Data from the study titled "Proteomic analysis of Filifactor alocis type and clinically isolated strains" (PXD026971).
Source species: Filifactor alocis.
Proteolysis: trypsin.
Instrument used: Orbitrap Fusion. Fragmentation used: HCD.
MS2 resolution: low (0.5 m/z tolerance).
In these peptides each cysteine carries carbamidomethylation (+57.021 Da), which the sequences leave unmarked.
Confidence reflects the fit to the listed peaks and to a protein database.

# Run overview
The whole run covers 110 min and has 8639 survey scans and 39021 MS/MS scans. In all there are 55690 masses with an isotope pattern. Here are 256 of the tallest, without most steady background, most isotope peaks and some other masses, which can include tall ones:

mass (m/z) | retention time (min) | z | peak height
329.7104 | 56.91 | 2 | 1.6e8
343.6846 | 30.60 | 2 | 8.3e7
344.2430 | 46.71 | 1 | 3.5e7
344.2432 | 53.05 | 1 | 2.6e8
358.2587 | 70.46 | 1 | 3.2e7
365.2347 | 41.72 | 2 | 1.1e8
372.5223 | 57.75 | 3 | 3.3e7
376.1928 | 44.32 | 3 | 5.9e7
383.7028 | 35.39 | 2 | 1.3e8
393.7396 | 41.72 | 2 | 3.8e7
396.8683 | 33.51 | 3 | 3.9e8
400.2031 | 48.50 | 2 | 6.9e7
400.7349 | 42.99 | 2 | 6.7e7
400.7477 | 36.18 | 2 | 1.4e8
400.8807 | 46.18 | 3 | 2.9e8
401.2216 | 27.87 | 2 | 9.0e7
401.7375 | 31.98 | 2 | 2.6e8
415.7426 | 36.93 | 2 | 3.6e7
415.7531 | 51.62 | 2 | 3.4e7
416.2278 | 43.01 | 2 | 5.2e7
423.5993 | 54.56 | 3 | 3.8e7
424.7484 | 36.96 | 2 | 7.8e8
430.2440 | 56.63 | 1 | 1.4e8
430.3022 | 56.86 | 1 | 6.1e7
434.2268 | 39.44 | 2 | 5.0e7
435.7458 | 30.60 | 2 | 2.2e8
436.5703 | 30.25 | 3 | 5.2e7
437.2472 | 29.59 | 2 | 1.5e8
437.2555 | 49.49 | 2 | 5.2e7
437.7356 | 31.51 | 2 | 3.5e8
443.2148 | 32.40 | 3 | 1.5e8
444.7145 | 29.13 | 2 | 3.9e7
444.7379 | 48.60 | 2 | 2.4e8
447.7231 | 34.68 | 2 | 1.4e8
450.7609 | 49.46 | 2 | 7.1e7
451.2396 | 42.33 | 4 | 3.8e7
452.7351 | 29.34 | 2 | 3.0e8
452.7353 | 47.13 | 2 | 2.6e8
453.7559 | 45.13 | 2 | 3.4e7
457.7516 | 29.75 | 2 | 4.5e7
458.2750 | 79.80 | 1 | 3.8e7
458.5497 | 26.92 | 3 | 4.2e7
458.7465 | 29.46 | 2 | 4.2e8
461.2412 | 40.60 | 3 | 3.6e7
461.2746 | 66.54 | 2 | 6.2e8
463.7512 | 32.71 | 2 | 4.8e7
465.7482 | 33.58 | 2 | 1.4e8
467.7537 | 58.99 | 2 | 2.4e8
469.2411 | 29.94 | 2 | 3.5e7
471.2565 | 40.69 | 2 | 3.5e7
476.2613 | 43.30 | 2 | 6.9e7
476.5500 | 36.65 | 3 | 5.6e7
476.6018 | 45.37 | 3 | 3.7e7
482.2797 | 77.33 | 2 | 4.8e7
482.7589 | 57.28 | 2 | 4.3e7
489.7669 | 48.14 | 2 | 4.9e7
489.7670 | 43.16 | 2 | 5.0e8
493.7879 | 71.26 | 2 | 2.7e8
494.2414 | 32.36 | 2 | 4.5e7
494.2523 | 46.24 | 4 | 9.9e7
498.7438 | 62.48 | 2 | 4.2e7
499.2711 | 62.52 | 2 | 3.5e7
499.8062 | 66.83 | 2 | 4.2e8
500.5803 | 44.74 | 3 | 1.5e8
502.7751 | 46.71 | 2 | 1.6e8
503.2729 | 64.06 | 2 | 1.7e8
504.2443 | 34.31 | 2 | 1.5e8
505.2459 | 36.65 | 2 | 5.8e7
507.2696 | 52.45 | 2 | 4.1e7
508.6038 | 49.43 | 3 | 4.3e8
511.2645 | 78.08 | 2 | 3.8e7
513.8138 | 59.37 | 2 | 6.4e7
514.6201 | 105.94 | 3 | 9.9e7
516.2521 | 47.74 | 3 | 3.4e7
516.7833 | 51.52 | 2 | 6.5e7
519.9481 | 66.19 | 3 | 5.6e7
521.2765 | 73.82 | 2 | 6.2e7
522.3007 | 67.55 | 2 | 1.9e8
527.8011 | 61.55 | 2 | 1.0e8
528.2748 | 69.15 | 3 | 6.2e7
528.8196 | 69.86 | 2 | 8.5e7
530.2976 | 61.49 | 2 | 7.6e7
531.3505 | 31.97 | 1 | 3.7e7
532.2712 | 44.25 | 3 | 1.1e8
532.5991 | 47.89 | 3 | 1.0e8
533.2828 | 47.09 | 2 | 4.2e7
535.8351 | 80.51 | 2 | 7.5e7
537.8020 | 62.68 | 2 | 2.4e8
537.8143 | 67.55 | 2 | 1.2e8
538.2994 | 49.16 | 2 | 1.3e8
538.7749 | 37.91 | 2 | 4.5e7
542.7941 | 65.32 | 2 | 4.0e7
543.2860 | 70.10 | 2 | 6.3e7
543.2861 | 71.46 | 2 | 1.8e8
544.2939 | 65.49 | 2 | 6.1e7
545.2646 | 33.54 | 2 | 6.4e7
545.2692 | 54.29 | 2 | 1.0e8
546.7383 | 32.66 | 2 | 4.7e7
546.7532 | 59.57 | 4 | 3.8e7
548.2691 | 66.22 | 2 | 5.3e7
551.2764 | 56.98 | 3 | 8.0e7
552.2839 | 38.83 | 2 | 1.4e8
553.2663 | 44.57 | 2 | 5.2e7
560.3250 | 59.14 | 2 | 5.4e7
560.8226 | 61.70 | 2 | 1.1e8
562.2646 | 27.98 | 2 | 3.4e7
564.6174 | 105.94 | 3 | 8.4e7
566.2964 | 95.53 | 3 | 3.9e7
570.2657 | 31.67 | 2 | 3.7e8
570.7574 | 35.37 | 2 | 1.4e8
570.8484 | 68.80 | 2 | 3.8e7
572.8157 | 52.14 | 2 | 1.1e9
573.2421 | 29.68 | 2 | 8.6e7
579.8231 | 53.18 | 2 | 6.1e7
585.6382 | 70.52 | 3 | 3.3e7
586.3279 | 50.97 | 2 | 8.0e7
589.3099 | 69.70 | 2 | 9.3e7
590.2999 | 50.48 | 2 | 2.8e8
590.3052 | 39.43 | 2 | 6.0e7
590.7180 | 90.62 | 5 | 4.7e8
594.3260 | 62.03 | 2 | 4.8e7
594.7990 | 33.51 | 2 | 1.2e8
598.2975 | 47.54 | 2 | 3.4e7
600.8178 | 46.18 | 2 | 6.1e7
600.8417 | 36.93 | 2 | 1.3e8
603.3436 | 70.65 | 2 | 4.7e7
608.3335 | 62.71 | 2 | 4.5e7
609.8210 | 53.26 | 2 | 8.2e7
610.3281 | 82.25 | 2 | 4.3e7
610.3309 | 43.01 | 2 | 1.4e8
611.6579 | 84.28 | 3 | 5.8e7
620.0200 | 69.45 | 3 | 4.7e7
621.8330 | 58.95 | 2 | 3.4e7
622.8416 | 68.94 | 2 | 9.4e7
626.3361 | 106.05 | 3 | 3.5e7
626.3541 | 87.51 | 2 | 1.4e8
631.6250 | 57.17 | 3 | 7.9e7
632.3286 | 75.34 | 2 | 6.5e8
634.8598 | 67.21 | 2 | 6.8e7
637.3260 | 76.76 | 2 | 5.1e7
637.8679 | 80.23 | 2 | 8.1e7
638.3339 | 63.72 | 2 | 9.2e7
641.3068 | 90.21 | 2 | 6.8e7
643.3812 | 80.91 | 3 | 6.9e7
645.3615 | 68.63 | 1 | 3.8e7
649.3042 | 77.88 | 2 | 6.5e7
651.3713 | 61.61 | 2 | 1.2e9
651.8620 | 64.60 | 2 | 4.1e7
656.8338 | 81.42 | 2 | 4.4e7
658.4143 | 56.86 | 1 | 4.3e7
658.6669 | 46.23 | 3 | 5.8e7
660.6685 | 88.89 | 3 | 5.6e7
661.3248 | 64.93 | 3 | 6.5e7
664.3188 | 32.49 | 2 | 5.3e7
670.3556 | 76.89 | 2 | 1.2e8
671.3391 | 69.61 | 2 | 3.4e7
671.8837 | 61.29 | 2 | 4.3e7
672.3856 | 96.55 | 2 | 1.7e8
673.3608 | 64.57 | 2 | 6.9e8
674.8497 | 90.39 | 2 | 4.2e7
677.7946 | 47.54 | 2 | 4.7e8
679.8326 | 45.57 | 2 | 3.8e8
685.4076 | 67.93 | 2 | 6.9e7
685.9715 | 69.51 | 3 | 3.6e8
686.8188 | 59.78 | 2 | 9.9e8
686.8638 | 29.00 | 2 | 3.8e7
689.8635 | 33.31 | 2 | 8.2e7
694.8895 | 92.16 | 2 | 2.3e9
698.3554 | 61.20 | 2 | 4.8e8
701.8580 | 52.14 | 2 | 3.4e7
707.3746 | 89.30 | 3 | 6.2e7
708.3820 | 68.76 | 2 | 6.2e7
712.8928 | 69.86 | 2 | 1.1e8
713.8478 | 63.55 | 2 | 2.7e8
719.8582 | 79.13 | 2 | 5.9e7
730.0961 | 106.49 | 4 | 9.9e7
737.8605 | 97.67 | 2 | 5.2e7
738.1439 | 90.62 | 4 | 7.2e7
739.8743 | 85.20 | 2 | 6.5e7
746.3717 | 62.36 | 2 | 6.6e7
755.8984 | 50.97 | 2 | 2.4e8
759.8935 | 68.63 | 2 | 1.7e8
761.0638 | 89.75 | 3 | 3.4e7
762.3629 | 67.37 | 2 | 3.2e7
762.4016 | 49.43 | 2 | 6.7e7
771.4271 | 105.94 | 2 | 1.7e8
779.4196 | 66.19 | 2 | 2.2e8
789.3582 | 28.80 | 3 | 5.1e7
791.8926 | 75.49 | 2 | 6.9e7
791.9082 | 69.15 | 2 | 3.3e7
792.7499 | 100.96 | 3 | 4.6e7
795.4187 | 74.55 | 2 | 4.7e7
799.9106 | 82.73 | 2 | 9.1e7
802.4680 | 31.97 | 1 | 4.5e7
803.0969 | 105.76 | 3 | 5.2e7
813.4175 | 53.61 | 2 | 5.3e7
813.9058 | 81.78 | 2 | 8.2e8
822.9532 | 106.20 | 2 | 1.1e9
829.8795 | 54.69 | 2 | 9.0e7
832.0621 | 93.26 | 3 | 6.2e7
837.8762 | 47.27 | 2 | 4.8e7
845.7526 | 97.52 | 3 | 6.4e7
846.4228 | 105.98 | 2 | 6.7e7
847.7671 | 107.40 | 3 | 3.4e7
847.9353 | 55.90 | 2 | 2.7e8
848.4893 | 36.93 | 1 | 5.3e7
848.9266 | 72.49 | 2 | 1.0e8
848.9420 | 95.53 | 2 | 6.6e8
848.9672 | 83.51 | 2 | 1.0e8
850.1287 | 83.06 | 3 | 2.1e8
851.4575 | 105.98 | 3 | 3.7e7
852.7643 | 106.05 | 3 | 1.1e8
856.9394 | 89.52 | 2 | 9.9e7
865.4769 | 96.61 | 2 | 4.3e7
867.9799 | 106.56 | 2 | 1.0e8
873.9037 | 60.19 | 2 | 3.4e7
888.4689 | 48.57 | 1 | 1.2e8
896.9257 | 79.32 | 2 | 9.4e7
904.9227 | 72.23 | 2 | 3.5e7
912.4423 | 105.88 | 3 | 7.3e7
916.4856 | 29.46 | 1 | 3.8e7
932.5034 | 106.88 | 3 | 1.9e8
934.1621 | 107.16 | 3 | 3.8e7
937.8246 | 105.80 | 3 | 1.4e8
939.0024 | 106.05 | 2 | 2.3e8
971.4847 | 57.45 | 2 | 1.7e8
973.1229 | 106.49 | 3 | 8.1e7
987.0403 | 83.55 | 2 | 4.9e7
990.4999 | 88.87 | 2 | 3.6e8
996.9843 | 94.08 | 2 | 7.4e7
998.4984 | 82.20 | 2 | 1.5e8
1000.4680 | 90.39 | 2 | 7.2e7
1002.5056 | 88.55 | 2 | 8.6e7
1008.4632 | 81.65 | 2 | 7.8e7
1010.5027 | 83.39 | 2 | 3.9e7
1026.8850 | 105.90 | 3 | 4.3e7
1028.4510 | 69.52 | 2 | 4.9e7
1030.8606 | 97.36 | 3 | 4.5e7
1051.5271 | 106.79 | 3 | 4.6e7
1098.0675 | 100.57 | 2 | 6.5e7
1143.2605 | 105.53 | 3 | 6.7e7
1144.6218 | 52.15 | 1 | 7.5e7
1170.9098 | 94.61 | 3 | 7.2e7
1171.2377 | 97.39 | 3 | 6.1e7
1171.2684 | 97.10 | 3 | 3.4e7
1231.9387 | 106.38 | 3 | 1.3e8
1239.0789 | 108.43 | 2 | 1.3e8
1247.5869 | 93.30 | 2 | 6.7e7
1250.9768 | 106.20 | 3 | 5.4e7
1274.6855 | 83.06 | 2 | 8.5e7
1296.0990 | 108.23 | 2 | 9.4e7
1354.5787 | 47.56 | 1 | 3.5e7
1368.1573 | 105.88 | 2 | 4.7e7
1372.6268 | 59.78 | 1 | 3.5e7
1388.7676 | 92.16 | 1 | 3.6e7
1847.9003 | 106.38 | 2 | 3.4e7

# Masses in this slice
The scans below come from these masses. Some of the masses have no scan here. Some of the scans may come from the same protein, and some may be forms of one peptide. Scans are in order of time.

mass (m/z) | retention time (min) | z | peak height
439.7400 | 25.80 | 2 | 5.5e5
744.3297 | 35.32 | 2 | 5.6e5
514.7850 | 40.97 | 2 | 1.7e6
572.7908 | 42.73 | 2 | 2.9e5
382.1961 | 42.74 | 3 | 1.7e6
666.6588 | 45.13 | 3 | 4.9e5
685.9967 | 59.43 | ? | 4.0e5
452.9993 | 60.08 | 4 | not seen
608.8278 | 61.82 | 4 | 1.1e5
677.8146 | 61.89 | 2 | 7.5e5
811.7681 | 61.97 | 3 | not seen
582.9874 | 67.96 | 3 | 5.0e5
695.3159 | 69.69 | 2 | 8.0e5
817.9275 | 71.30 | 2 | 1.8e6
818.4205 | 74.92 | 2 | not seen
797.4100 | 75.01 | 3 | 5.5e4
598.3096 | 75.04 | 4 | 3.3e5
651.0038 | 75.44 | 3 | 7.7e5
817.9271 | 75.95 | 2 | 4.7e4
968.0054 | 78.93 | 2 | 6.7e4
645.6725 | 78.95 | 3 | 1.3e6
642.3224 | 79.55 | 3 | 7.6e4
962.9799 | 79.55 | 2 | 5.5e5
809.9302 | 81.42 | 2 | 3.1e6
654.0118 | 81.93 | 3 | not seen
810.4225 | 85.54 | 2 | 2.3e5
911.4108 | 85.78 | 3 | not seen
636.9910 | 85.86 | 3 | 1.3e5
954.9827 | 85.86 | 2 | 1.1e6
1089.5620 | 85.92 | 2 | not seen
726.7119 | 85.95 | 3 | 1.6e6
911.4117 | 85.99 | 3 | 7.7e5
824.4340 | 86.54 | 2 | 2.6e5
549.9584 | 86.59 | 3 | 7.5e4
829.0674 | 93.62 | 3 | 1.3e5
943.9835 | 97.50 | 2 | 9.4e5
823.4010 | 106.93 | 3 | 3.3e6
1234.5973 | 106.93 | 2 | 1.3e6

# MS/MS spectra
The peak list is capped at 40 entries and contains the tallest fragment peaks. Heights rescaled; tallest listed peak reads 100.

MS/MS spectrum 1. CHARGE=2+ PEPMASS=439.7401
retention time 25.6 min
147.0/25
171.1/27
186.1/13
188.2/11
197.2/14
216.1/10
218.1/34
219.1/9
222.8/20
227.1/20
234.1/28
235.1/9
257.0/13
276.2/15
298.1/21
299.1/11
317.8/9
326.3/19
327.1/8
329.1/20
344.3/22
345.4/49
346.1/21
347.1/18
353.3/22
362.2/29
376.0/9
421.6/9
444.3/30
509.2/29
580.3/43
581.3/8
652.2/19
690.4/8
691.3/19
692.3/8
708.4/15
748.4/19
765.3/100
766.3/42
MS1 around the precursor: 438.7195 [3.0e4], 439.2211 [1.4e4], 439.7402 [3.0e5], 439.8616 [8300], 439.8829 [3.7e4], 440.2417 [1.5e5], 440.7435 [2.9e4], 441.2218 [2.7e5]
Ions assigned:
ion	m/z
y1	147.0
b2	171.1
y2-H2O	216.1
y2	234.1
y3	362.2
y4	509.2
y5	580.3
y5 M+1	581.3
y6-NH3	691.3
y6-NH3 M+1	692.3
y6	708.4
y7-NH3	748.4
y7	765.3
y7 M+1	766.3
Proposed sequence: IGQAFQSK
Posterior probability: 99%

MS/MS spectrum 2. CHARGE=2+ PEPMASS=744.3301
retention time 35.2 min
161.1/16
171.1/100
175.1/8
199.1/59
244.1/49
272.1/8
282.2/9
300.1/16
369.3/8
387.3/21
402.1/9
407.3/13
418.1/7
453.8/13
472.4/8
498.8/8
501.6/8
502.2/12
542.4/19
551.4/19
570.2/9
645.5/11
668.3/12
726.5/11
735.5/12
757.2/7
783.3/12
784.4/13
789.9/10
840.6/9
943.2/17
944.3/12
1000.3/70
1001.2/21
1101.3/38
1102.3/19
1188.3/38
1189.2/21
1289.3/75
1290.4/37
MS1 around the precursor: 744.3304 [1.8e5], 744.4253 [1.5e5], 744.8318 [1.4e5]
Ions assigned:
ion	m/z
a2	171.1
b2	199.1
y2	244.1
a3	272.1
b3-H2O	282.2
b3	300.1
b4	387.3
y3	407.3
y7++	472.4
y9++	551.4
y11++	645.5
y5	668.3
parent-H2O++	735.5
y6	783.3
y7	943.2
y7 M+1	944.3
y8	1000.3
y8 M+1	1001.2
y9	1101.3
y9 M+1	1102.3
y10	1188.3
y10 M+1	1189.2
y11	1289.3
y11 M+1	1290.4
Proposed sequence: VVTSTGCDCTYPK
Posterior probability: 99%

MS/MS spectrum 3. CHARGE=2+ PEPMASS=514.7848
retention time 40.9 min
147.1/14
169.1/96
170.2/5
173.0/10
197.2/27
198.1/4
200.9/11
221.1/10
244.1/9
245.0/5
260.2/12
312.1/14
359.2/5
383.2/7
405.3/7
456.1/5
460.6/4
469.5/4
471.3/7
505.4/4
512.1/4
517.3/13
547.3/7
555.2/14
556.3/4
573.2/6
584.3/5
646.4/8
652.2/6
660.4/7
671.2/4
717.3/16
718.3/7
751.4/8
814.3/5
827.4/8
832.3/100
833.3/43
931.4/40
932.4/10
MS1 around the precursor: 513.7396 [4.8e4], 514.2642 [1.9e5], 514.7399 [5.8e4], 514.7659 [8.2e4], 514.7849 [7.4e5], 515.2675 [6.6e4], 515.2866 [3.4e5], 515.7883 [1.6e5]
Ions assigned:
ion	m/z
y1	147.1
a2	169.1
b2	197.2
y2	260.2
b3	312.1
y3	359.2
b4	383.2
b5	512.1
y5	517.3
y6	646.4
b7-H2O	652.2
y7	717.3
y7 M+1	718.3
b8-H2O	751.4
y8-H2O	814.3
y8	832.3
y8 M+1	833.3
y9	931.4
y9 M+1	932.4
Proposed sequence: PVDAEGTVLK
Posterior probability: 99%

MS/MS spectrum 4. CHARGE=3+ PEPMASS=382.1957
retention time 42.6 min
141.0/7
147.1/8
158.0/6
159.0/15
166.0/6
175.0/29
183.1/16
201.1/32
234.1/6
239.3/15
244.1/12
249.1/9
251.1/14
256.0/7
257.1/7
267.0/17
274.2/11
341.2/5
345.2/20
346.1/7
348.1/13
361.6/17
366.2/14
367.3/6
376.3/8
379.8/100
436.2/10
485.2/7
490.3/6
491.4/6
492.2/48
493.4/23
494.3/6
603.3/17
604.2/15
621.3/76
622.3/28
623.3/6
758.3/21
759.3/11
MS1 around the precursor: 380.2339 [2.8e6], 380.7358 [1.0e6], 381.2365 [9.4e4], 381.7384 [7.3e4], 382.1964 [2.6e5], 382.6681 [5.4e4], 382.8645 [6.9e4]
Ions assigned:
ion	m/z
b2-H2O	141.0
y1-NH3	158.0
b2	159.0
y1	175.0
b3-H2O	256.0
y2-NH3	257.1
y2	274.2
y3	345.2
parent-H2O+++	376.3
y6++	379.8
y7++ or b8++	436.2
y4	492.2
y5-H2O	603.3
y5	621.3
y5 M+1	622.3
y6	758.3
y6 M+1	759.3
Proposed sequence: GTDIHEFAVR
Posterior probability: 99%

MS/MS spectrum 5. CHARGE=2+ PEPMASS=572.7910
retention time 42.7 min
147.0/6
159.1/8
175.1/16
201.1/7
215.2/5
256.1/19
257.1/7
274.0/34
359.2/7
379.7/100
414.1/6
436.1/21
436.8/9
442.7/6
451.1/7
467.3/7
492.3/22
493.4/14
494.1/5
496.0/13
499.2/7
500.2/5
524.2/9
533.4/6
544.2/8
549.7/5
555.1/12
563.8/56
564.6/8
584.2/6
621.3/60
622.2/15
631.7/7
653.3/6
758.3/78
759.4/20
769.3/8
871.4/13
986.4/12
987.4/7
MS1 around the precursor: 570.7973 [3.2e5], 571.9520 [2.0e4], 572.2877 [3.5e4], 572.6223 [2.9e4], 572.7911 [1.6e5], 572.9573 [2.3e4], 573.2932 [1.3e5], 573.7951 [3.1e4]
The same neutral mass as scan 4, in a different charge state and at about the same time. Shared peaks include that scan's b2, y1, y4, y5, y6 and y6++.
Ions assigned:
ion	m/z
b2	159.1
y1	175.1
b3-H2O	256.1
b3	274.0
a4	359.2
y6++	379.7
y7++ or b8++	436.1
y4	492.3
b5	524.2
y9++	544.2
parent-H2O++	563.8
y5	621.3
y5 M+1	622.2
b6	653.3
y6	758.3
y6 M+1	759.4
y7	871.4
y8	986.4
y8 M+1	987.4
Proposed sequence: GTDIHEFAVR
Posterior probability: 99%

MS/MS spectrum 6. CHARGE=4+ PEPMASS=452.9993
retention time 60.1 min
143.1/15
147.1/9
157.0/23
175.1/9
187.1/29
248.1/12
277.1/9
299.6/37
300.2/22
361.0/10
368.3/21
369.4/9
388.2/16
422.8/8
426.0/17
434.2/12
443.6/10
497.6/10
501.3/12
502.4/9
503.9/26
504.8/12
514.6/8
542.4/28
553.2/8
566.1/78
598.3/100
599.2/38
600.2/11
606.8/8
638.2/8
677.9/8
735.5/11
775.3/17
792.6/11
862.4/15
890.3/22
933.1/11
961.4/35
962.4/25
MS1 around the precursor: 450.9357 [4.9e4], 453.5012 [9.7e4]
Ions assigned:
ion	m/z
y1	175.1
y5++	299.6
b3	300.2
y6++	368.3
y3	388.2
b8-H2O++	422.8
y4	501.3
y14+++	542.4
y15+++	566.1
y5	598.3
y5 M+1	599.2
b11++	606.8
y6	735.5
b8	862.4
Proposed sequence: IADGSFRDIVHPINVR
Posterior probability: 99%

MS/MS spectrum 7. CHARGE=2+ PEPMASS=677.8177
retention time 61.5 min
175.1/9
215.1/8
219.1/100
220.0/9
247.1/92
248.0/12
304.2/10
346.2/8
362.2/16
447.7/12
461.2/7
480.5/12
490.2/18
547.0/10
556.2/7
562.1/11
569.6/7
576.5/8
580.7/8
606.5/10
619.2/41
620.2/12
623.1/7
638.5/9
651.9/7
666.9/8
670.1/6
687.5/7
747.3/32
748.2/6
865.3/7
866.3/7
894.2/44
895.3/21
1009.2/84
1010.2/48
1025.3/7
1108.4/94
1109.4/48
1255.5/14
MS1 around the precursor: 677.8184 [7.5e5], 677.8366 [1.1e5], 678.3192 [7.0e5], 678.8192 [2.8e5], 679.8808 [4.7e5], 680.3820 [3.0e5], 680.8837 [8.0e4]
Ions assigned:
ion	m/z
y1	175.1
a2	219.1
b2	247.1
y2	304.2
b3	346.2
y7++	447.7
b4	461.2
y4	490.2
y5	619.2
y5 M+1	620.2
y6	747.3
y6 M+1	748.2
b7	865.3
y7	894.2
y7 M+1	895.3
y8	1009.2
y8 M+1	1010.2
y9	1108.4
y9 M+1	1109.4
y10	1255.5
Proposed sequence: VFVDFQEGEER
Posterior probability: 99%

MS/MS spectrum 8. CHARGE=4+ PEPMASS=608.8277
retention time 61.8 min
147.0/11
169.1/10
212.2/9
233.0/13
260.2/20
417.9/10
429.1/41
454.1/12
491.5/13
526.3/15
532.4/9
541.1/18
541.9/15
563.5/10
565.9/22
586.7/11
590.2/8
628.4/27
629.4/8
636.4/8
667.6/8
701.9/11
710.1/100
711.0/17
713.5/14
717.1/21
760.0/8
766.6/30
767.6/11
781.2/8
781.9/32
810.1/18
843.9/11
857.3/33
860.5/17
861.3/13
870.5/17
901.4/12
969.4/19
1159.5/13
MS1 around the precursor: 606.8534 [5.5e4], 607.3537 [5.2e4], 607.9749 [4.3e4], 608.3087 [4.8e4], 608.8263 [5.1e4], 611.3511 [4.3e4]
Ions assigned:
ion	m/z
y1	147.0
y2 or b2	260.2
b4-NH3	454.1
y12++	628.4
y13++	710.1
y14++	766.6
y15++	810.1
y16++	860.5
b8	901.4
b10-H2O	1159.5
Proposed sequence: MKPNLETSIYARPVDAEGTVLK
Posterior probability: 90%

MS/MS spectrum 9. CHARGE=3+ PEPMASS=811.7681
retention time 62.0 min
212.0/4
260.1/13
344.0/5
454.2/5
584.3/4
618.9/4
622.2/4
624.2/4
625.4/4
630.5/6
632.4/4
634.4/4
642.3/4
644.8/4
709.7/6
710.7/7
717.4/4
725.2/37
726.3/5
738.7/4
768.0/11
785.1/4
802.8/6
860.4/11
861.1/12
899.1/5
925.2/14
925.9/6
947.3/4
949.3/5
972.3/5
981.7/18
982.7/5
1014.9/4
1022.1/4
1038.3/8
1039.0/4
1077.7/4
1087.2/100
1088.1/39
Ions assigned:
ion	m/z
b2 or y2	260.1
b4-NH3	454.2
b5	584.3
y7	717.4
y20+++ or b20+++	725.2
y21+++	768.0
y16++	860.4
y17++	925.2
y18++	981.7
y19++	1038.3
y20++ or b20++	1087.2
Proposed sequence: MKPNLETSIYARPVDAEGTVLK isolated at M+1
Posterior probability: 90%

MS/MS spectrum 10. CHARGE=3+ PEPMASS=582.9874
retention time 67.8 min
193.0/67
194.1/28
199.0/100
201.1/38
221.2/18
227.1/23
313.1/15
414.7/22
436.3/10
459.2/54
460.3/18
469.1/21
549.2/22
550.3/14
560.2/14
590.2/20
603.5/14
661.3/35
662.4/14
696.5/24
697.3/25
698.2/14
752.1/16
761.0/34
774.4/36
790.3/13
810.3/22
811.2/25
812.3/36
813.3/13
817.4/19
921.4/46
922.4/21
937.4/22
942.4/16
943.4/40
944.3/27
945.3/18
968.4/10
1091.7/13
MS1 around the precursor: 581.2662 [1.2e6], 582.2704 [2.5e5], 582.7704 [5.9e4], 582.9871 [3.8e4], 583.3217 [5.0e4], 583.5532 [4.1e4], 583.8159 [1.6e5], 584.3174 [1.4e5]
Ions assigned:
ion	m/z
a2	199.0
b2	227.1
y4	459.2
y4 M+1	460.3
y5	590.2
y11++	603.5
y6	661.3
y6 M+1	662.4
y13++	696.5
y14++	761.0
y7	774.4
y15++	817.4
y8	921.4
y8 M+1	922.4
y10	1091.7
Proposed sequence: LIEGENGLFIAMPSKK
Posterior probability: 99%

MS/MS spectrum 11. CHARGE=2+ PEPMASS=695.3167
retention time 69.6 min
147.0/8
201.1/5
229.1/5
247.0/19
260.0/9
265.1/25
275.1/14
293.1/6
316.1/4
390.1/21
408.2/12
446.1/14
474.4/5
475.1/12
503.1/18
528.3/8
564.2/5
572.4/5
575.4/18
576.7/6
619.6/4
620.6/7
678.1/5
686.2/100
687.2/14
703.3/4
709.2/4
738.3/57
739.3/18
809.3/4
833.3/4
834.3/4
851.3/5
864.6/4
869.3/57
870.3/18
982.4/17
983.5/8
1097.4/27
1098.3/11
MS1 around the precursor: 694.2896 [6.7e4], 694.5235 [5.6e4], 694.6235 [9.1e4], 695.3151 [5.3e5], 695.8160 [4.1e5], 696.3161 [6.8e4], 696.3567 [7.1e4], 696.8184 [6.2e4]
Ions assigned:
ion	m/z
y1	147.0
y2	260.0
a2	265.1
b2-H2O	275.1
b2	293.1
b3-H2O	390.1
b3	408.2
y4	446.1
b4-H2O	503.1
y5	575.4
parent-H2O++	686.2
y6	738.3
y6 M+1	739.3
y7-H2O	851.3
y7	869.3
y7 M+1	870.3
y8	982.4
y8 M+1	983.5
y9	1097.4
y9 M+1	1098.3
Proposed sequence: EYDLMYEGEIK
Posterior probability: 99%

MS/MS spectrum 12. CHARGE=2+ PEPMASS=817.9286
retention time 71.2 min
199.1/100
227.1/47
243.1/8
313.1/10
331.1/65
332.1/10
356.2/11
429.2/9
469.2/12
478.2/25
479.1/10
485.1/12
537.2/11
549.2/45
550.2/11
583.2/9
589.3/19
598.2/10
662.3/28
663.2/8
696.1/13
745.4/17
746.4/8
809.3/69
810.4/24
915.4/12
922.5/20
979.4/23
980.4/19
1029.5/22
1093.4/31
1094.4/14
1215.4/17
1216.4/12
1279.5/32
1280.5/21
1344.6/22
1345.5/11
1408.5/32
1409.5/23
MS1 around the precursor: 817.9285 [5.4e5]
Compared with scan 10, the neutral mass is about 112.10 Da lighter. Recurring here: scan 10's b2. Shifted by that mass: that scan's y5 to 478.2 (y4 here), y6 to 549.2 (y5 here), y7 to 662.3 (y6 here), y8 to 809.3 (y7 here), y10 to 979.4 (y9 here).
Ions assigned:
ion	m/z
a2	199.1
b2	227.1
y3-H2O	313.1
y3	331.1
b3	356.2
y4	478.2
y4 M+1	479.1
y5	549.2
y5 M+1	550.2
y6	662.3
y6 M+1	663.2
y7	809.3
y7 M+1	810.4
y8	922.5
y9	979.4
y10	1093.4
y10 M+1	1094.4
y12	1279.5
y12 M+1	1280.5
y13	1408.5
y13 M+1	1409.5
Proposed sequence: LIEGENGLFIAM(ox)PSK
Posterior probability: 99%

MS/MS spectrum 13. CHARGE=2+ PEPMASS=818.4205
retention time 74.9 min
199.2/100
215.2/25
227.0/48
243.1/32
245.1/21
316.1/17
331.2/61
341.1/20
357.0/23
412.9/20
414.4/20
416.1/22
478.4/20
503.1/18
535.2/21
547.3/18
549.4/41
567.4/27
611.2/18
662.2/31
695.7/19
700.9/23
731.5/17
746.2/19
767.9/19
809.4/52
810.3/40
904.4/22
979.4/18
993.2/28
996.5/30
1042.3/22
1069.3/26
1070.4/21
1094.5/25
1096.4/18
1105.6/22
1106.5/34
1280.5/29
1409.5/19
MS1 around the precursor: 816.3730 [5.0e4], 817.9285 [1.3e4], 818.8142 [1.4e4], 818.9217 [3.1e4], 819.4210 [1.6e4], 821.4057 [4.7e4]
Compared with scan 12, the neutral mass is about 0.98 Da heavier. The peaks in common include scan 12's b2, y3, y4, y5, y6 and y9.
Ions assigned:
ion	m/z
a2	199.2
b2	227.0
y3	331.2
y4	478.4
y5	549.4
y6	662.2
y8-H2O	904.4
y9	979.4
b10-H2O	1069.3
b10-H2O M+1	1070.4
y10	1094.5
y12	1280.5
y13	1409.5
Proposed sequence: LIEGEN(deam)GLFIAM(ox)PSK
Posterior probability: 98%

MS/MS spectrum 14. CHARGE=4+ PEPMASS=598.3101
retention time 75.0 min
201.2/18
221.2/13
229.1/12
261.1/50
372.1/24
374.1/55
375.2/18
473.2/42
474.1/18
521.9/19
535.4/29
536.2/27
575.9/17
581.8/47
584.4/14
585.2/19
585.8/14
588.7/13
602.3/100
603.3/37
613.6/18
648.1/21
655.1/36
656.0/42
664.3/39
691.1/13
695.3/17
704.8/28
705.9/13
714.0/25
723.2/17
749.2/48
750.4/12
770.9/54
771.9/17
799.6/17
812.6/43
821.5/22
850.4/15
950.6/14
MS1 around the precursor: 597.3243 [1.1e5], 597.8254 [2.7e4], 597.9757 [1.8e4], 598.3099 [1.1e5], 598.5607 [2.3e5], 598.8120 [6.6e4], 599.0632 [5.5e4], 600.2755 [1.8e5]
Ions assigned:
ion	m/z
y3	261.1
b3	372.1
y4	374.1
y4 M+1	375.2
y5	473.2
y5 M+1	474.1
y17+++	581.8
b10++ or y6-NH3	585.2
y6	602.3
y6 M+1	603.3
b5	648.1
b12++	664.3
b13-H2O++ or b19-H2O+++	704.8
b13++	714.0
y7	749.2
y7 M+1	750.4
b14++	770.9
b15-H2O++	812.6
b15++	821.5
y8	850.4
b17-H2O++	950.6
Proposed sequence: FSHYLGIDHVGTVNTFEVLGGK
Posterior probability: 99%

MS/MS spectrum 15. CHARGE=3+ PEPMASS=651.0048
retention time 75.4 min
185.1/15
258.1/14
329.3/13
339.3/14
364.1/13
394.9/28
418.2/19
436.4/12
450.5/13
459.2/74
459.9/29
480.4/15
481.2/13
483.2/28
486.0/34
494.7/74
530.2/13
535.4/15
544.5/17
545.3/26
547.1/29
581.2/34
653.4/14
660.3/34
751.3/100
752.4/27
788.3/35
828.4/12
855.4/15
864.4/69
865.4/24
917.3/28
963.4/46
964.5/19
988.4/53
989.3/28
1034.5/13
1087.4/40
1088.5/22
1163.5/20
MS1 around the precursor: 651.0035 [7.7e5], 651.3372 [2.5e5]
Ions assigned:
ion	m/z
b6++	394.9
y4	418.2
b7++	459.2
b8++	494.7
b4-NH3	530.2
b9++	544.5
b4	547.1
y5	581.2
b5	660.3
y7	751.3
y7 M+1	752.4
b6	788.3
y8	864.4
y8 M+1	865.4
b7	917.3
y9	963.4
y9 M+1	964.5
b8	988.4
b8 M+1	989.3
y10	1034.5
b9	1087.4
b9 M+1	1088.5
y11	1163.5
Proposed sequence: M(ox)RQDLQEAVLVAYEAAK
Posterior probability: 99%

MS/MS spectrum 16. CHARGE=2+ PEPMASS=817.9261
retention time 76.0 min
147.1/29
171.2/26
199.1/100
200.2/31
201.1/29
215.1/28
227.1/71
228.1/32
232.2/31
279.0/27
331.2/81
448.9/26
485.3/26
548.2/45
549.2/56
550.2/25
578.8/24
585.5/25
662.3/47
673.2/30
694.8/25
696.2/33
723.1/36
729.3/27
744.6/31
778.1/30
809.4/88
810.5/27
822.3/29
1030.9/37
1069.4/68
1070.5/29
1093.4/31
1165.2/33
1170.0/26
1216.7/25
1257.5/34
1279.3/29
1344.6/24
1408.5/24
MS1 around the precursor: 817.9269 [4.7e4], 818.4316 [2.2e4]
Same precursor as scan 12, but 5 min later. The peaks in common include that scan's b2, y3, y5, y6, y10 and y13.
Ions assigned:
ion	m/z
y1	147.1
a2	199.1
b2	227.1
y3	331.2
y5	549.2
y5 M+1	550.2
y6	662.3
y10	1093.4
y13	1408.5
Proposed sequence: LIEGENGLFIAM(ox)PSK
Posterior probability: 99%

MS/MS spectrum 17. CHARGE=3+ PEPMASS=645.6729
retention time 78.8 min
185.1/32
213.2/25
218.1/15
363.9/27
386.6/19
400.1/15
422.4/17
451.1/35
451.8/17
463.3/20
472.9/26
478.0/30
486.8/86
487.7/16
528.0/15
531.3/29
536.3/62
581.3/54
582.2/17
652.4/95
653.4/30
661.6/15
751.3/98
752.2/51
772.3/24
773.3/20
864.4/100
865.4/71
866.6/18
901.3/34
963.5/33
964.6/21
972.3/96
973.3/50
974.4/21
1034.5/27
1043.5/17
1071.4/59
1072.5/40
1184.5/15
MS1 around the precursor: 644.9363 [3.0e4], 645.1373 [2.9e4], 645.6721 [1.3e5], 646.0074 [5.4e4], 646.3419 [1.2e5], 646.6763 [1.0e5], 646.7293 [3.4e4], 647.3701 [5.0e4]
Relative to scan 15, the neutral mass is about 16.00 Da lighter. Recurring here: that scan's y5, y7, y8, y9 and y10. Shifted by that mass, divided by the ion's charge: that scan's b4 to 531.3, b6 to 772.3, b6++ to 386.6, b7 to 901.3, b7++ to 451.1.
Ions assigned:
ion	m/z
y2	218.1
b6++	386.6
y4-H2O	400.1
b7++	451.1
b8++	486.8
b4	531.3
b9++	536.3
y5	581.3
y6	652.4
y6 M+1	653.4
y7	751.3
y7 M+1	752.2
b6	772.3
y8	864.4
y8 M+1	865.4
b7	901.3
y9	963.5
y9 M+1	964.6
b8	972.3
b8 M+1	973.3
y10	1034.5
b9	1071.4
b9 M+1	1072.5
b10	1184.5
Proposed sequence: MRQDLQEAVLVAYEAAK
Posterior probability: 99%

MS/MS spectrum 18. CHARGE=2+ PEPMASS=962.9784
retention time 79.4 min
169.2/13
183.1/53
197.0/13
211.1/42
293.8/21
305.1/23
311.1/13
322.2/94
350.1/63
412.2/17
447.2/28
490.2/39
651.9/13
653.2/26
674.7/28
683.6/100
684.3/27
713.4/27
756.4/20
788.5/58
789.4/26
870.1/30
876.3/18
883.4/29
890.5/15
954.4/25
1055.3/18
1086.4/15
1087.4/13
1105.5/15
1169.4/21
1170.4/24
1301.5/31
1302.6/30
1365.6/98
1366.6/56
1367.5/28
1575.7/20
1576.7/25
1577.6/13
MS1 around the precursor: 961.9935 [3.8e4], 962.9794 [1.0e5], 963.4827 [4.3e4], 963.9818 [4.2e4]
Ions assigned:
ion	m/z
a2	322.2
b2	350.1
b3	447.2
y4	490.2
y5	653.2
y12++	683.6
b6	756.4
y14++	788.5
y15++	870.1
y7	883.4
y9	1055.3
y10	1169.4
y12	1365.6
y12 M+1	1366.6
y14	1575.7
Proposed sequence: WYPLPVNTATEYPVM(ox)K
Posterior probability: 99%

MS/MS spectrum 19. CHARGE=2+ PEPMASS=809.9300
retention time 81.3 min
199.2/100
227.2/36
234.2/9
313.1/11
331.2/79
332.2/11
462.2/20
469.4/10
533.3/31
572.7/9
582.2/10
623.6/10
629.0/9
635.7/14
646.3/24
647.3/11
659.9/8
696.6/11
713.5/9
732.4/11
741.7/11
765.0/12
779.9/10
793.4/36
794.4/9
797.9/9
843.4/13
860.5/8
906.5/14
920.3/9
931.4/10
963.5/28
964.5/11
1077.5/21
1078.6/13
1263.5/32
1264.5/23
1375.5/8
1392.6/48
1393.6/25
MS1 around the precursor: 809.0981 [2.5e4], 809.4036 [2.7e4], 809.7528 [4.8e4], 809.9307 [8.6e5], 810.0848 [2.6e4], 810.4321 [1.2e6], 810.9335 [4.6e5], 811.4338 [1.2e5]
Against scan 16, the neutral mass is about 15.99 Da lighter. Shared peaks include that scan's b2 and y3. Moved by the same mass: that scan's y5 to 533.3, y6 to 646.3, y10 to 1077.5, y13 to 1392.6.
Ions assigned:
ion	m/z
a2	199.2
b2	227.2
y2	234.2
y3-H2O	313.1
y3	331.2
y4	462.2
y5	533.3
y6	646.3
y6 M+1	647.3
y7	793.4
y7 M+1	794.4
y8	906.5
y9	963.5
y9 M+1	964.5
y10	1077.5
y10 M+1	1078.6
y12	1263.5
y12 M+1	1264.5
y13-NH3	1375.5
y13	1392.6
y13 M+1	1393.6
Proposed sequence: LIEGENGLFIAMPSK
Posterior probability: 99%

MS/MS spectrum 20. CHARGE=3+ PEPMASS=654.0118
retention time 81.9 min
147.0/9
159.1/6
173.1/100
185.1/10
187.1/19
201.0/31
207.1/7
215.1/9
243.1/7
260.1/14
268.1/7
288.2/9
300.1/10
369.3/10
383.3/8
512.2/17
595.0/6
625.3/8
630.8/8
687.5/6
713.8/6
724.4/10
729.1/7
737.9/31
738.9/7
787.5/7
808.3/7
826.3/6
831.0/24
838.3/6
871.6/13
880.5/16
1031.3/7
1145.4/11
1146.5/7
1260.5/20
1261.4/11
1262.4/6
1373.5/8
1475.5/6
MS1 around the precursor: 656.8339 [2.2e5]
Ions assigned:
ion	m/z
y1	147.0
a2	173.1
b2	201.0
y2-NH3	243.1
y2	260.1
b3	300.1
b4-H2O	369.3
y4	512.2
y5	625.3
y10++	630.8
y11++	687.5
y6	724.4
y12++	737.9
y13++	787.5
y14++	831.0
y15++	880.5
y8	1031.3
y9	1145.4
y9 M+1	1146.5
y10	1260.5
y10 M+1	1261.4
y11	1373.5
Proposed sequence: SIVSVTLDNCFVIHDIK
Posterior probability: 99%

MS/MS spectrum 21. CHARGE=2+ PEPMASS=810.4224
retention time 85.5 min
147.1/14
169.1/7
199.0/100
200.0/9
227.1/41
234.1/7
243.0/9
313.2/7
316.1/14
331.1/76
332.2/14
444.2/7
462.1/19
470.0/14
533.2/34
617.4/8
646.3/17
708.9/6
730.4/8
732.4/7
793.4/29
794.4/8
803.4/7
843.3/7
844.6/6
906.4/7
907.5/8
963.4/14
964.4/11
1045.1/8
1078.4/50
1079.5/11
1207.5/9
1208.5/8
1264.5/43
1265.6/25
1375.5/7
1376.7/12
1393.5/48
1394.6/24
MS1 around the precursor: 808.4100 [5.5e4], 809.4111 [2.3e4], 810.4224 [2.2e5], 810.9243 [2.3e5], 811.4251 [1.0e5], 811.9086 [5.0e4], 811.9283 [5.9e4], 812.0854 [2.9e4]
Compared with scan 19, this peptide measures about 0.98 Da heavier. Shared peaks include scan 19's y2, y3, y4, y5, y6, y7, y8 and y9.
Ions assigned:
ion	m/z
y1	147.1
a2	199.0
b2	227.1
y2	234.1
y3-H2O	313.2
y3	331.1
y4-H2O	444.2
y4	462.1
y5	533.2
y6	646.3
y7	793.4
y7 M+1	794.4
y8	906.4
y9	963.4
y9 M+1	964.4
y10	1078.4
y10 M+1	1079.5
y11	1207.5
y12	1264.5
y12 M+1	1265.6
y13-H2O	1375.5
y13	1393.5
y13 M+1	1394.6
Proposed sequence: LIEGEN(deam)GLFIAMPSK
Posterior probability: 98%

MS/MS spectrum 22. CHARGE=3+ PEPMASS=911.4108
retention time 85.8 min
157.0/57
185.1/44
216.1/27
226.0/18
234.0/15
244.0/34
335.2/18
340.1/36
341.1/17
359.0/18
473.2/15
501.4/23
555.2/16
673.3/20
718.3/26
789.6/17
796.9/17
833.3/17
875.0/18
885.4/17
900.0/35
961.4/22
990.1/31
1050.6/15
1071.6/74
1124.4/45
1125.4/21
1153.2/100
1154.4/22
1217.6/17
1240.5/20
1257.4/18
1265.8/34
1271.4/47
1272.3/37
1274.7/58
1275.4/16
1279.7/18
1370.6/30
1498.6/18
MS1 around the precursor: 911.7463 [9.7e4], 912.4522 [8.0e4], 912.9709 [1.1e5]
Ions assigned:
ion	m/z
a2	157.0
b2	185.1
y2-H2O	216.1
y2	234.0
y3	335.2
y5	555.2
b11-NH3++ or b11-H2O++	673.3
y6	718.3
y7	833.3
y14++	875.0
y8	961.4
y16++	990.1
y17++	1071.6
y9	1124.4
y9 M+1	1125.4
y18++	1153.2
y19++	1217.6
y10	1271.4
y10 M+1	1272.3
y20++	1274.7
y11	1370.6
y12	1498.6
Proposed sequence: ALNEYYDDLHQVFYQDYGYTSK
Posterior probability: 99%

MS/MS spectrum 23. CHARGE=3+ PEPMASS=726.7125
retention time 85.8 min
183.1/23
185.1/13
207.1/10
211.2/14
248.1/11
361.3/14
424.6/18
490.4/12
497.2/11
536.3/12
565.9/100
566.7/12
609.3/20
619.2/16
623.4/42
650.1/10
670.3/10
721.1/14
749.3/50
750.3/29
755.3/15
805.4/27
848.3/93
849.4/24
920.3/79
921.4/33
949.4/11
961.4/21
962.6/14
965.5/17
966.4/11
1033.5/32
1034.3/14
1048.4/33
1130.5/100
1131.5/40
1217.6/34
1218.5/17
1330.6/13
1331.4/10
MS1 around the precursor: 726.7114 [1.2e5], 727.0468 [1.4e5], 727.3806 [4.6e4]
Ions assigned:
ion	m/z
y2	248.1
y3	361.3
b8++	424.6
y4	490.4
y10++	565.9
y11++	609.3
y5	619.2
b6	650.1
b7	749.3
b7 M+1	750.3
y7	805.4
b8	848.3
b8 M+1	849.4
y8	920.3
y8 M+1	921.4
b9	961.4
y9	1033.5
b10	1048.4
y10	1130.5
y10 M+1	1131.5
y11	1217.6
y11 M+1	1218.5
y12	1330.6
Proposed sequence: YKGDADVVLSPLDSVEELTK
Posterior probability: 99%

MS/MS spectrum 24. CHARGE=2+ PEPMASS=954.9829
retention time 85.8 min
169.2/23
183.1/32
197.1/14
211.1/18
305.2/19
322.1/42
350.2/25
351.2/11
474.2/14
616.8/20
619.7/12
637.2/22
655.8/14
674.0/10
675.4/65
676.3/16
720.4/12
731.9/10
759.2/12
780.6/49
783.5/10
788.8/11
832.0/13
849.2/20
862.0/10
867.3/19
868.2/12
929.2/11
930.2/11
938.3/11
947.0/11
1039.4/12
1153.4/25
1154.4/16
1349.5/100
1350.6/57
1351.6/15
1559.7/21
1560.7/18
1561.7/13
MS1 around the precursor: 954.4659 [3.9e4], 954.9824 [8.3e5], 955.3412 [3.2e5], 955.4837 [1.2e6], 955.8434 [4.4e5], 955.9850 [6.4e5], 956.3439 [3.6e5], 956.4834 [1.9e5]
Relative to scan 18, the neutral mass is about 15.99 Da lighter. The peaks in common include scan 18's b2. Shifted by that mass: scan 18's y4 to 474.2, y5 to 637.2, y7 to 867.3, y9 to 1039.4, y10 to 1153.4.
Ions assigned:
ion	m/z
a2	322.1
b2	350.2
y4	474.2
y5	637.2
y12++	675.4
y13++	731.9
y14++	780.6
y7-H2O	849.2
y15++	862.0
y7	867.3
y7 M+1	868.2
y8	938.3
y9	1039.4
y10	1153.4
y10 M+1	1154.4
y12	1349.5
y12 M+1	1350.6
y14	1559.7
y14 M+1	1560.7
Proposed sequence: WYPLPVNTATEYPVMK
Posterior probability: 99%

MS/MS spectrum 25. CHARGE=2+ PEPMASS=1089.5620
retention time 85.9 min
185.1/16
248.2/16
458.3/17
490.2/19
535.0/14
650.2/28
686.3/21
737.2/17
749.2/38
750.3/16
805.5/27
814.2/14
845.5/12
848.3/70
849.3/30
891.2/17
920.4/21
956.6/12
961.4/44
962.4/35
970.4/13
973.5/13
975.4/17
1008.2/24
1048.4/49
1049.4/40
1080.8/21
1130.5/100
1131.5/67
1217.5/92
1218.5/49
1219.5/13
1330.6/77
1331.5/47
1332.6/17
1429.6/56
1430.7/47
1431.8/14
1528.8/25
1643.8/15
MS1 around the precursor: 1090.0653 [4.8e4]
The same neutral mass as scan 23, at another charge and at about the same time. The peaks in common include that scan's b10, y2, y4, y7, y8, y10, y11 and y12.
Ions assigned:
ion	m/z
y2	248.2
y4	490.2
b5	535.0
b6	650.2
b7	749.2
b7 M+1	750.3
y7	805.5
b8	848.3
b8 M+1	849.3
y8	920.4
b9	961.4
b9 M+1	962.4
y19++	1008.2
b10	1048.4
b10 M+1	1049.4
parent-H2O++	1080.8
y10	1130.5
y10 M+1	1131.5
y11	1217.5
y11 M+1	1218.5
y12	1330.6
y12 M+1	1331.5
y13	1429.6
y13 M+1	1430.7
y14	1528.8
y15	1643.8
Proposed sequence: YKGDADVVLSPLDSVEELTK
Posterior probability: 99%

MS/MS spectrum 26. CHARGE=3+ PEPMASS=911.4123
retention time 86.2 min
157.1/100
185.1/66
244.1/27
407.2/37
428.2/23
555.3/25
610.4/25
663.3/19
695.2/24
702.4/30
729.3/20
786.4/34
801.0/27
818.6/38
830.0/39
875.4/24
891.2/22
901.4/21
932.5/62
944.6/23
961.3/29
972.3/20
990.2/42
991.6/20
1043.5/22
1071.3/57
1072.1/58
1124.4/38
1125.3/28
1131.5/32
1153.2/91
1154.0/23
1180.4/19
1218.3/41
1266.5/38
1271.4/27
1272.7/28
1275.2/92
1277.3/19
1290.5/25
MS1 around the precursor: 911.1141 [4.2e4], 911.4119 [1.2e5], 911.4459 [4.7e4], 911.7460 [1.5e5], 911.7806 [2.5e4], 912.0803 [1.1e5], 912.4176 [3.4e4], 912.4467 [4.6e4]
Same precursor as scan 22 and at about the same time. Recurring here: that scan's y5, y8, y9, y10, y14++, y16++, y17++ and y18++.
Ions assigned:
ion	m/z
a2	157.1
b2	185.1
b4	428.2
y5	555.3
y13++	818.6
y14++	875.4
y15++	932.5
y8	961.3
y16++	990.2
y17++	1071.3
y9	1124.4
y9 M+1	1125.3
y18++	1153.2
y10	1271.4
Proposed sequence: ALNEYYDDLHQVFYQDYGYTSK
Posterior probability: 99%

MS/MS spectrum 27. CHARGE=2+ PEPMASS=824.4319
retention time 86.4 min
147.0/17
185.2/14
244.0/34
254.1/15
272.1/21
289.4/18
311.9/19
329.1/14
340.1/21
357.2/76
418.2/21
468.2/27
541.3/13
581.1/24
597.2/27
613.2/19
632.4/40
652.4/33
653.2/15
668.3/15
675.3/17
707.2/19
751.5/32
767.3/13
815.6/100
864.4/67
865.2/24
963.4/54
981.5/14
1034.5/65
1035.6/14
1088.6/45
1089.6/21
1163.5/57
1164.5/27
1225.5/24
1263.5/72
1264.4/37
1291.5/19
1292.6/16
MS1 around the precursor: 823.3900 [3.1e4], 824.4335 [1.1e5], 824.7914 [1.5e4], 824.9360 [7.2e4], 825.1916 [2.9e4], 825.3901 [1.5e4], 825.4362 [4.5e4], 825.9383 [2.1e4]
Compared with scan 17, this peptide measures about 287.15 Da lighter. Recurring here: that scan's y5, y6, y7, y8, y9 and y10. Moved by the same mass: that scan's b4 to 244.0 (b2 here).
Ions assigned:
ion	m/z
y1	147.0
b2	244.0
y3-NH3	272.1
y3	289.4
a3	329.1
b3-NH3	340.1
b3	357.2
y4	418.2
b4-NH3	468.2
y5	581.1
b5-NH3	597.2
y6	652.4
y6 M+1	653.2
b6-NH3	668.3
y7	751.5
b7-NH3	767.3
parent-H2O++	815.6
y8	864.4
y8 M+1	865.2
y9	963.4
y10	1034.5
y10 M+1	1035.6
y11	1163.5
y11 M+1	1164.5
y12	1291.5
y12 M+1	1292.6
Proposed sequence: QDLQEAVLVAYEAAK
Posterior probability: 99%

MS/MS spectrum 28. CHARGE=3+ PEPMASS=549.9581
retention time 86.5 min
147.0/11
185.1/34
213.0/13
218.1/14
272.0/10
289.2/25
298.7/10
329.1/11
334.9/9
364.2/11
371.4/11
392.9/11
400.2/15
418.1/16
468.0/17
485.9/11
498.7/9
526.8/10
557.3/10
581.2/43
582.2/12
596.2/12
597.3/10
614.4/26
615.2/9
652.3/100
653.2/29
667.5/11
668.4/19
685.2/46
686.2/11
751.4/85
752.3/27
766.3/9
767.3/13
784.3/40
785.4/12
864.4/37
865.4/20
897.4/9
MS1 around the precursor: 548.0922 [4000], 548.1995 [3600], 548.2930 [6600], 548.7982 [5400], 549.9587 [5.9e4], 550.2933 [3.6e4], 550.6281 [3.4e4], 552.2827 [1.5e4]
Same neutral mass as scan 27, in a different charge state and at about the same time. The peaks in common include scan 27's y1, y3, y4, y5, y6 and y8.
Ions assigned:
ion	m/z
y1	147.0
y2	218.1
y3	289.2
a3	329.1
b7++	392.9
y4-H2O	400.2
y4	418.1
b9++	498.7
y5	581.2
b5-H2O	596.2
y6	652.3
y6 M+1	653.2
b6	685.2
b6 M+1	686.2
y7 or b14++	751.4
b7-H2O	766.3
b7	784.3
b7 M+1	785.4
y8	864.4
y8 M+1	865.4
b8	897.4
Proposed sequence: QDLQEAVLVAYEAAK
Posterior probability: 99%

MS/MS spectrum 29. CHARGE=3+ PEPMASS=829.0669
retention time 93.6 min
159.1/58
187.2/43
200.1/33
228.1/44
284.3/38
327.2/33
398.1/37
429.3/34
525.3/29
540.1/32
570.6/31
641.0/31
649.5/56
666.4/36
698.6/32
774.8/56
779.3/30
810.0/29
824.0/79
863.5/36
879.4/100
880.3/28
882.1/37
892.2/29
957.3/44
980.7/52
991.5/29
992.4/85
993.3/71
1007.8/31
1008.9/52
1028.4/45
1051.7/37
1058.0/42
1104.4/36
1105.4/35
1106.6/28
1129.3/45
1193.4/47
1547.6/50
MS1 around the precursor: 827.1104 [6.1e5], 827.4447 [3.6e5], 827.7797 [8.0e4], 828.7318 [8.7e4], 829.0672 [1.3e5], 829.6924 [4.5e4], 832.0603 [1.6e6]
Ions assigned:
ion	m/z
imm(W)	159.1
a2	200.1
b2	228.1
y6	649.5
y8	879.4
y8 M+1	880.3
b8	892.2
b9	991.5
y9	992.4
y20++	1129.3
b11	1193.4
Proposed sequence: NILSSM(ox)TEVSDWIITEEQSASK isolated at M+1
Posterior probability: 90%

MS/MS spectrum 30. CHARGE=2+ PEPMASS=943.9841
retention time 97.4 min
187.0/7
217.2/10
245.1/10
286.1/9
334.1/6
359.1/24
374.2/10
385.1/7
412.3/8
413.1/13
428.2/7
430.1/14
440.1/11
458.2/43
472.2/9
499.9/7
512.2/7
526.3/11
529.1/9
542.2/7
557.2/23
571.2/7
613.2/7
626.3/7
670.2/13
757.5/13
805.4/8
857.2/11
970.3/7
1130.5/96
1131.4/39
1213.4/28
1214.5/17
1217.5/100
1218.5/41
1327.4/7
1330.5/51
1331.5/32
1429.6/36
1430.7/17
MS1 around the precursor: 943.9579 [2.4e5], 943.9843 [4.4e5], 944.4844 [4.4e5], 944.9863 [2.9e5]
Against scan 25, this peptide measures about 291.16 Da lighter. Shared peaks include scan 25's y7, y10, y11, y12 and y13. Moved by the same mass: scan 25's b6 to 359.1 (b4 here), b7 to 458.2 (b5 here), b8 to 557.2 (b6 here), b9 to 670.2 (b7 here), b10 to 757.5 (b8 here).
Ions assigned:
ion	m/z
b4	359.1
a5	430.1
b5-H2O	440.1
b5	458.2
y4-H2O	472.2
a6	529.1
b6	557.2
b7	670.2
b8	757.5
y7	805.4
y10	1130.5
y10 M+1	1131.4
y11	1217.5
y11 M+1	1218.5
y12	1330.5
y12 M+1	1331.5
y13	1429.6
y13 M+1	1430.7
Proposed sequence: GDADVVLSPLDSVEELTK
Posterior probability: 90%

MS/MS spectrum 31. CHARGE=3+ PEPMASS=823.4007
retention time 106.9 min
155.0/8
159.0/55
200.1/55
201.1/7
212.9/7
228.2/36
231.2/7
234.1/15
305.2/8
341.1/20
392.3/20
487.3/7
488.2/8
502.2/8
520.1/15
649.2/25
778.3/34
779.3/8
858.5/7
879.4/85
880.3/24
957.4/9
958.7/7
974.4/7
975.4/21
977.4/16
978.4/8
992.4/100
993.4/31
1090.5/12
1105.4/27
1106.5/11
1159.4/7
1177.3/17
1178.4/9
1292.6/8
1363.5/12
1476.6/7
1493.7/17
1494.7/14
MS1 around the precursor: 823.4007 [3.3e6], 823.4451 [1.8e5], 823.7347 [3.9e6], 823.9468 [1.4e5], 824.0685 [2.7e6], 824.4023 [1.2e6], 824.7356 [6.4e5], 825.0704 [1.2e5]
Ions assigned:
ion	m/z
imm(W)	159.0
a2	200.1
b2	228.2
y2	234.1
y3	305.2
b3	341.1
y4	392.3
y5-H2O	502.2
y5	520.1
y6	649.2
y7	778.3
y7 M+1	779.3
y8	879.4
y8 M+1	880.3
b9-H2O	957.4
y9-H2O	974.4
y17++	977.4
y9	992.4
y9 M+1	993.4
y10	1105.4
y10 M+1	1106.5
b11-H2O	1159.4
y21++	1177.3
b12	1363.5
y13	1493.7
y13 M+1	1494.7
Proposed sequence: NILSSMTEVSDWIITEEQSASK
Posterior probability: 99%

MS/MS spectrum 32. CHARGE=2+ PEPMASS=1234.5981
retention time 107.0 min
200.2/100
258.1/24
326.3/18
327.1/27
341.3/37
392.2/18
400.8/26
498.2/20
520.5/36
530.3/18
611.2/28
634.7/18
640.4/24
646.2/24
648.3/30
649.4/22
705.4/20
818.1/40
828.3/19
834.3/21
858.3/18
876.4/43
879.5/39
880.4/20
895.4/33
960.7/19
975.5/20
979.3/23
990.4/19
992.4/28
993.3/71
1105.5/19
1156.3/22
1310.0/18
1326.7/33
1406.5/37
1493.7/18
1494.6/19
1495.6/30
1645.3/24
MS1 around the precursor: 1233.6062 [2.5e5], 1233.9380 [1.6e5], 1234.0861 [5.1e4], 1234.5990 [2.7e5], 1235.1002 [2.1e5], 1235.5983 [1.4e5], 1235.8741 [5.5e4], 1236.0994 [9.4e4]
The same neutral mass as scan 31, in a different charge state and at about the same time. Recurring here: scan 31's b3, y4, y5, y8, y9, y10 and y13.
Ions assigned:
ion	m/z
a2	200.2
b3	341.3
y4	392.2
b5-NH3	498.2
y5	520.5
b6	646.2
b8-H2O	858.3
b8	876.4
y8	879.5
y8 M+1	880.4
b9	975.5
y9	992.4
y10	1105.5
y12	1406.5
y13	1493.7
y13 M+1	1494.6
Proposed sequence: NILSSMTEVSDWIITEEQSASK
Posterior probability: 99%

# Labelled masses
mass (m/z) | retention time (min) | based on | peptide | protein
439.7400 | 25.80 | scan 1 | IGQAFQSK | Modulator of DNA gyrase family protein (D6GT71)
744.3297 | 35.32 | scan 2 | VVTSTGCDCTYPK | Modulator of DNA gyrase family protein (D6GT71)
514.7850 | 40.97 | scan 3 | PVDAEGTVLK | Modulator of DNA gyrase family protein (D6GT71)
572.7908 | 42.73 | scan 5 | GTDIHEFAVR | Modulator of DNA gyrase family protein (D6GT71)
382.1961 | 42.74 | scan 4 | GTDIHEFAVR | Modulator of DNA gyrase family protein (D6GT71)
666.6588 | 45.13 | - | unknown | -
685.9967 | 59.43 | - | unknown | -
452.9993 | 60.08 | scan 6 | IADGSFRDIVHPINVR | Stage V sporulation protein G (D6GSN1)
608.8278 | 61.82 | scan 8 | MKPNLETSIYARPVDAEGTVLK | Modulator of DNA gyrase family protein (D6GT71)
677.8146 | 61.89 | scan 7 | VFVDFQEGEER | Modulator of DNA gyrase family protein (D6GT71)
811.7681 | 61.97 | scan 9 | MKPNLETSIYARPVDAEGTVLK isolated at M+1 | Modulator of DNA gyrase family protein (D6GT71)
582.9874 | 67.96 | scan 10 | LIEGENGLFIAMPSKK | Stage V sporulation protein G (D6GSN1)
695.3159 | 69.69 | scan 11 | EYDLMYEGEIK | Modulator of DNA gyrase family protein (D6GT71)
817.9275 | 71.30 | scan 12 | LIEGENGLFIAM(ox)PSK | Stage V sporulation protein G (D6GSN1)
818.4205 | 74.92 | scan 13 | LIEGEN(deam)GLFIAM(ox)PSK | Stage V sporulation protein G (D6GSN1)
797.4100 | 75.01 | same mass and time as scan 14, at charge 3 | FSHYLGIDHVGTVNTFEVLGGK | Modulator of DNA gyrase family protein (D6GT71)
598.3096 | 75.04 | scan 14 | FSHYLGIDHVGTVNTFEVLGGK | Modulator of DNA gyrase family protein (D6GT71)
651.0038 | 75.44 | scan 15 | M(ox)RQDLQEAVLVAYEAAK | Stage V sporulation protein G (D6GSN1)
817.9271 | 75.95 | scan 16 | LIEGENGLFIAM(ox)PSK | Stage V sporulation protein G (D6GSN1)
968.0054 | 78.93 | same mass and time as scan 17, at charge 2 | MRQDLQEAVLVAYEAAK | Stage V sporulation protein G (D6GSN1)
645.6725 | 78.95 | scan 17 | MRQDLQEAVLVAYEAAK | Stage V sporulation protein G (D6GSN1)
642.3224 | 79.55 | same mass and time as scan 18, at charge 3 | WYPLPVNTATEYPVM(ox)K | Modulator of DNA gyrase family protein (D6GT71)
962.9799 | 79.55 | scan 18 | WYPLPVNTATEYPVM(ox)K | Modulator of DNA gyrase family protein (D6GT71)
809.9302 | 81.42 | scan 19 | LIEGENGLFIAMPSK | Stage V sporulation protein G (D6GSN1)
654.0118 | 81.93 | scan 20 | SIVSVTLDNCFVIHDIK | Stage V sporulation protein G (D6GSN1)
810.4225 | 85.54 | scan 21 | LIEGEN(deam)GLFIAMPSK | Stage V sporulation protein G (D6GSN1)
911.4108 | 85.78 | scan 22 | ALNEYYDDLHQVFYQDYGYTSK | Modulator of DNA gyrase family protein (D6GT71)
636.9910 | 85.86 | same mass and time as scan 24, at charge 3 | WYPLPVNTATEYPVMK | Modulator of DNA gyrase family protein (D6GT71)
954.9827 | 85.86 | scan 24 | WYPLPVNTATEYPVMK | Modulator of DNA gyrase family protein (D6GT71)
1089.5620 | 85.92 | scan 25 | YKGDADVVLSPLDSVEELTK | Modulator of DNA gyrase family protein (D6GT71)
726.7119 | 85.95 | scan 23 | YKGDADVVLSPLDSVEELTK | Modulator of DNA gyrase family protein (D6GT71)
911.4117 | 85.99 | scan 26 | ALNEYYDDLHQVFYQDYGYTSK | Modulator of DNA gyrase family protein (D6GT71)
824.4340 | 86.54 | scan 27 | QDLQEAVLVAYEAAK | Stage V sporulation protein G (D6GSN1)
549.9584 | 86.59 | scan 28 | QDLQEAVLVAYEAAK | Stage V sporulation protein G (D6GSN1)
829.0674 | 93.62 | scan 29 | NILSSM(ox)TEVSDWIITEEQSASK isolated at M+1 | Modulator of DNA gyrase family protein (D6GT71)
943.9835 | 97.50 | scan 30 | GDADVVLSPLDSVEELTK | Modulator of DNA gyrase family protein (D6GT71)
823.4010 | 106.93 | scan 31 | NILSSMTEVSDWIITEEQSASK | Modulator of DNA gyrase family protein (D6GT71)
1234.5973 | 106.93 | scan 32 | NILSSMTEVSDWIITEEQSASK | Modulator of DNA gyrase family protein (D6GT71)

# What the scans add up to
- Scans 1, 2, 3, 4, 5, 7, 8, 9, 11, 14, 18, 22, 23, 24, 25, 26, 29, 30, 31 and 32: 13 peptides of Modulator of DNA gyrase family protein (HMPREF0389_01309, D6GT71). These scans cover residues 7-28, 42-82, 98-113, 120-141, 156-168, 262-269, 279-311 and 319-340 of its 431 residues.
- Scans 6, 10, 12, 13, 15, 16, 17, 19, 20, 21, 27 and 28: 6 peptides of Stage V sporulation protein G (HMPREF0389_00589, D6GSN1). These scans cover residues 12-77 of its 98 residues.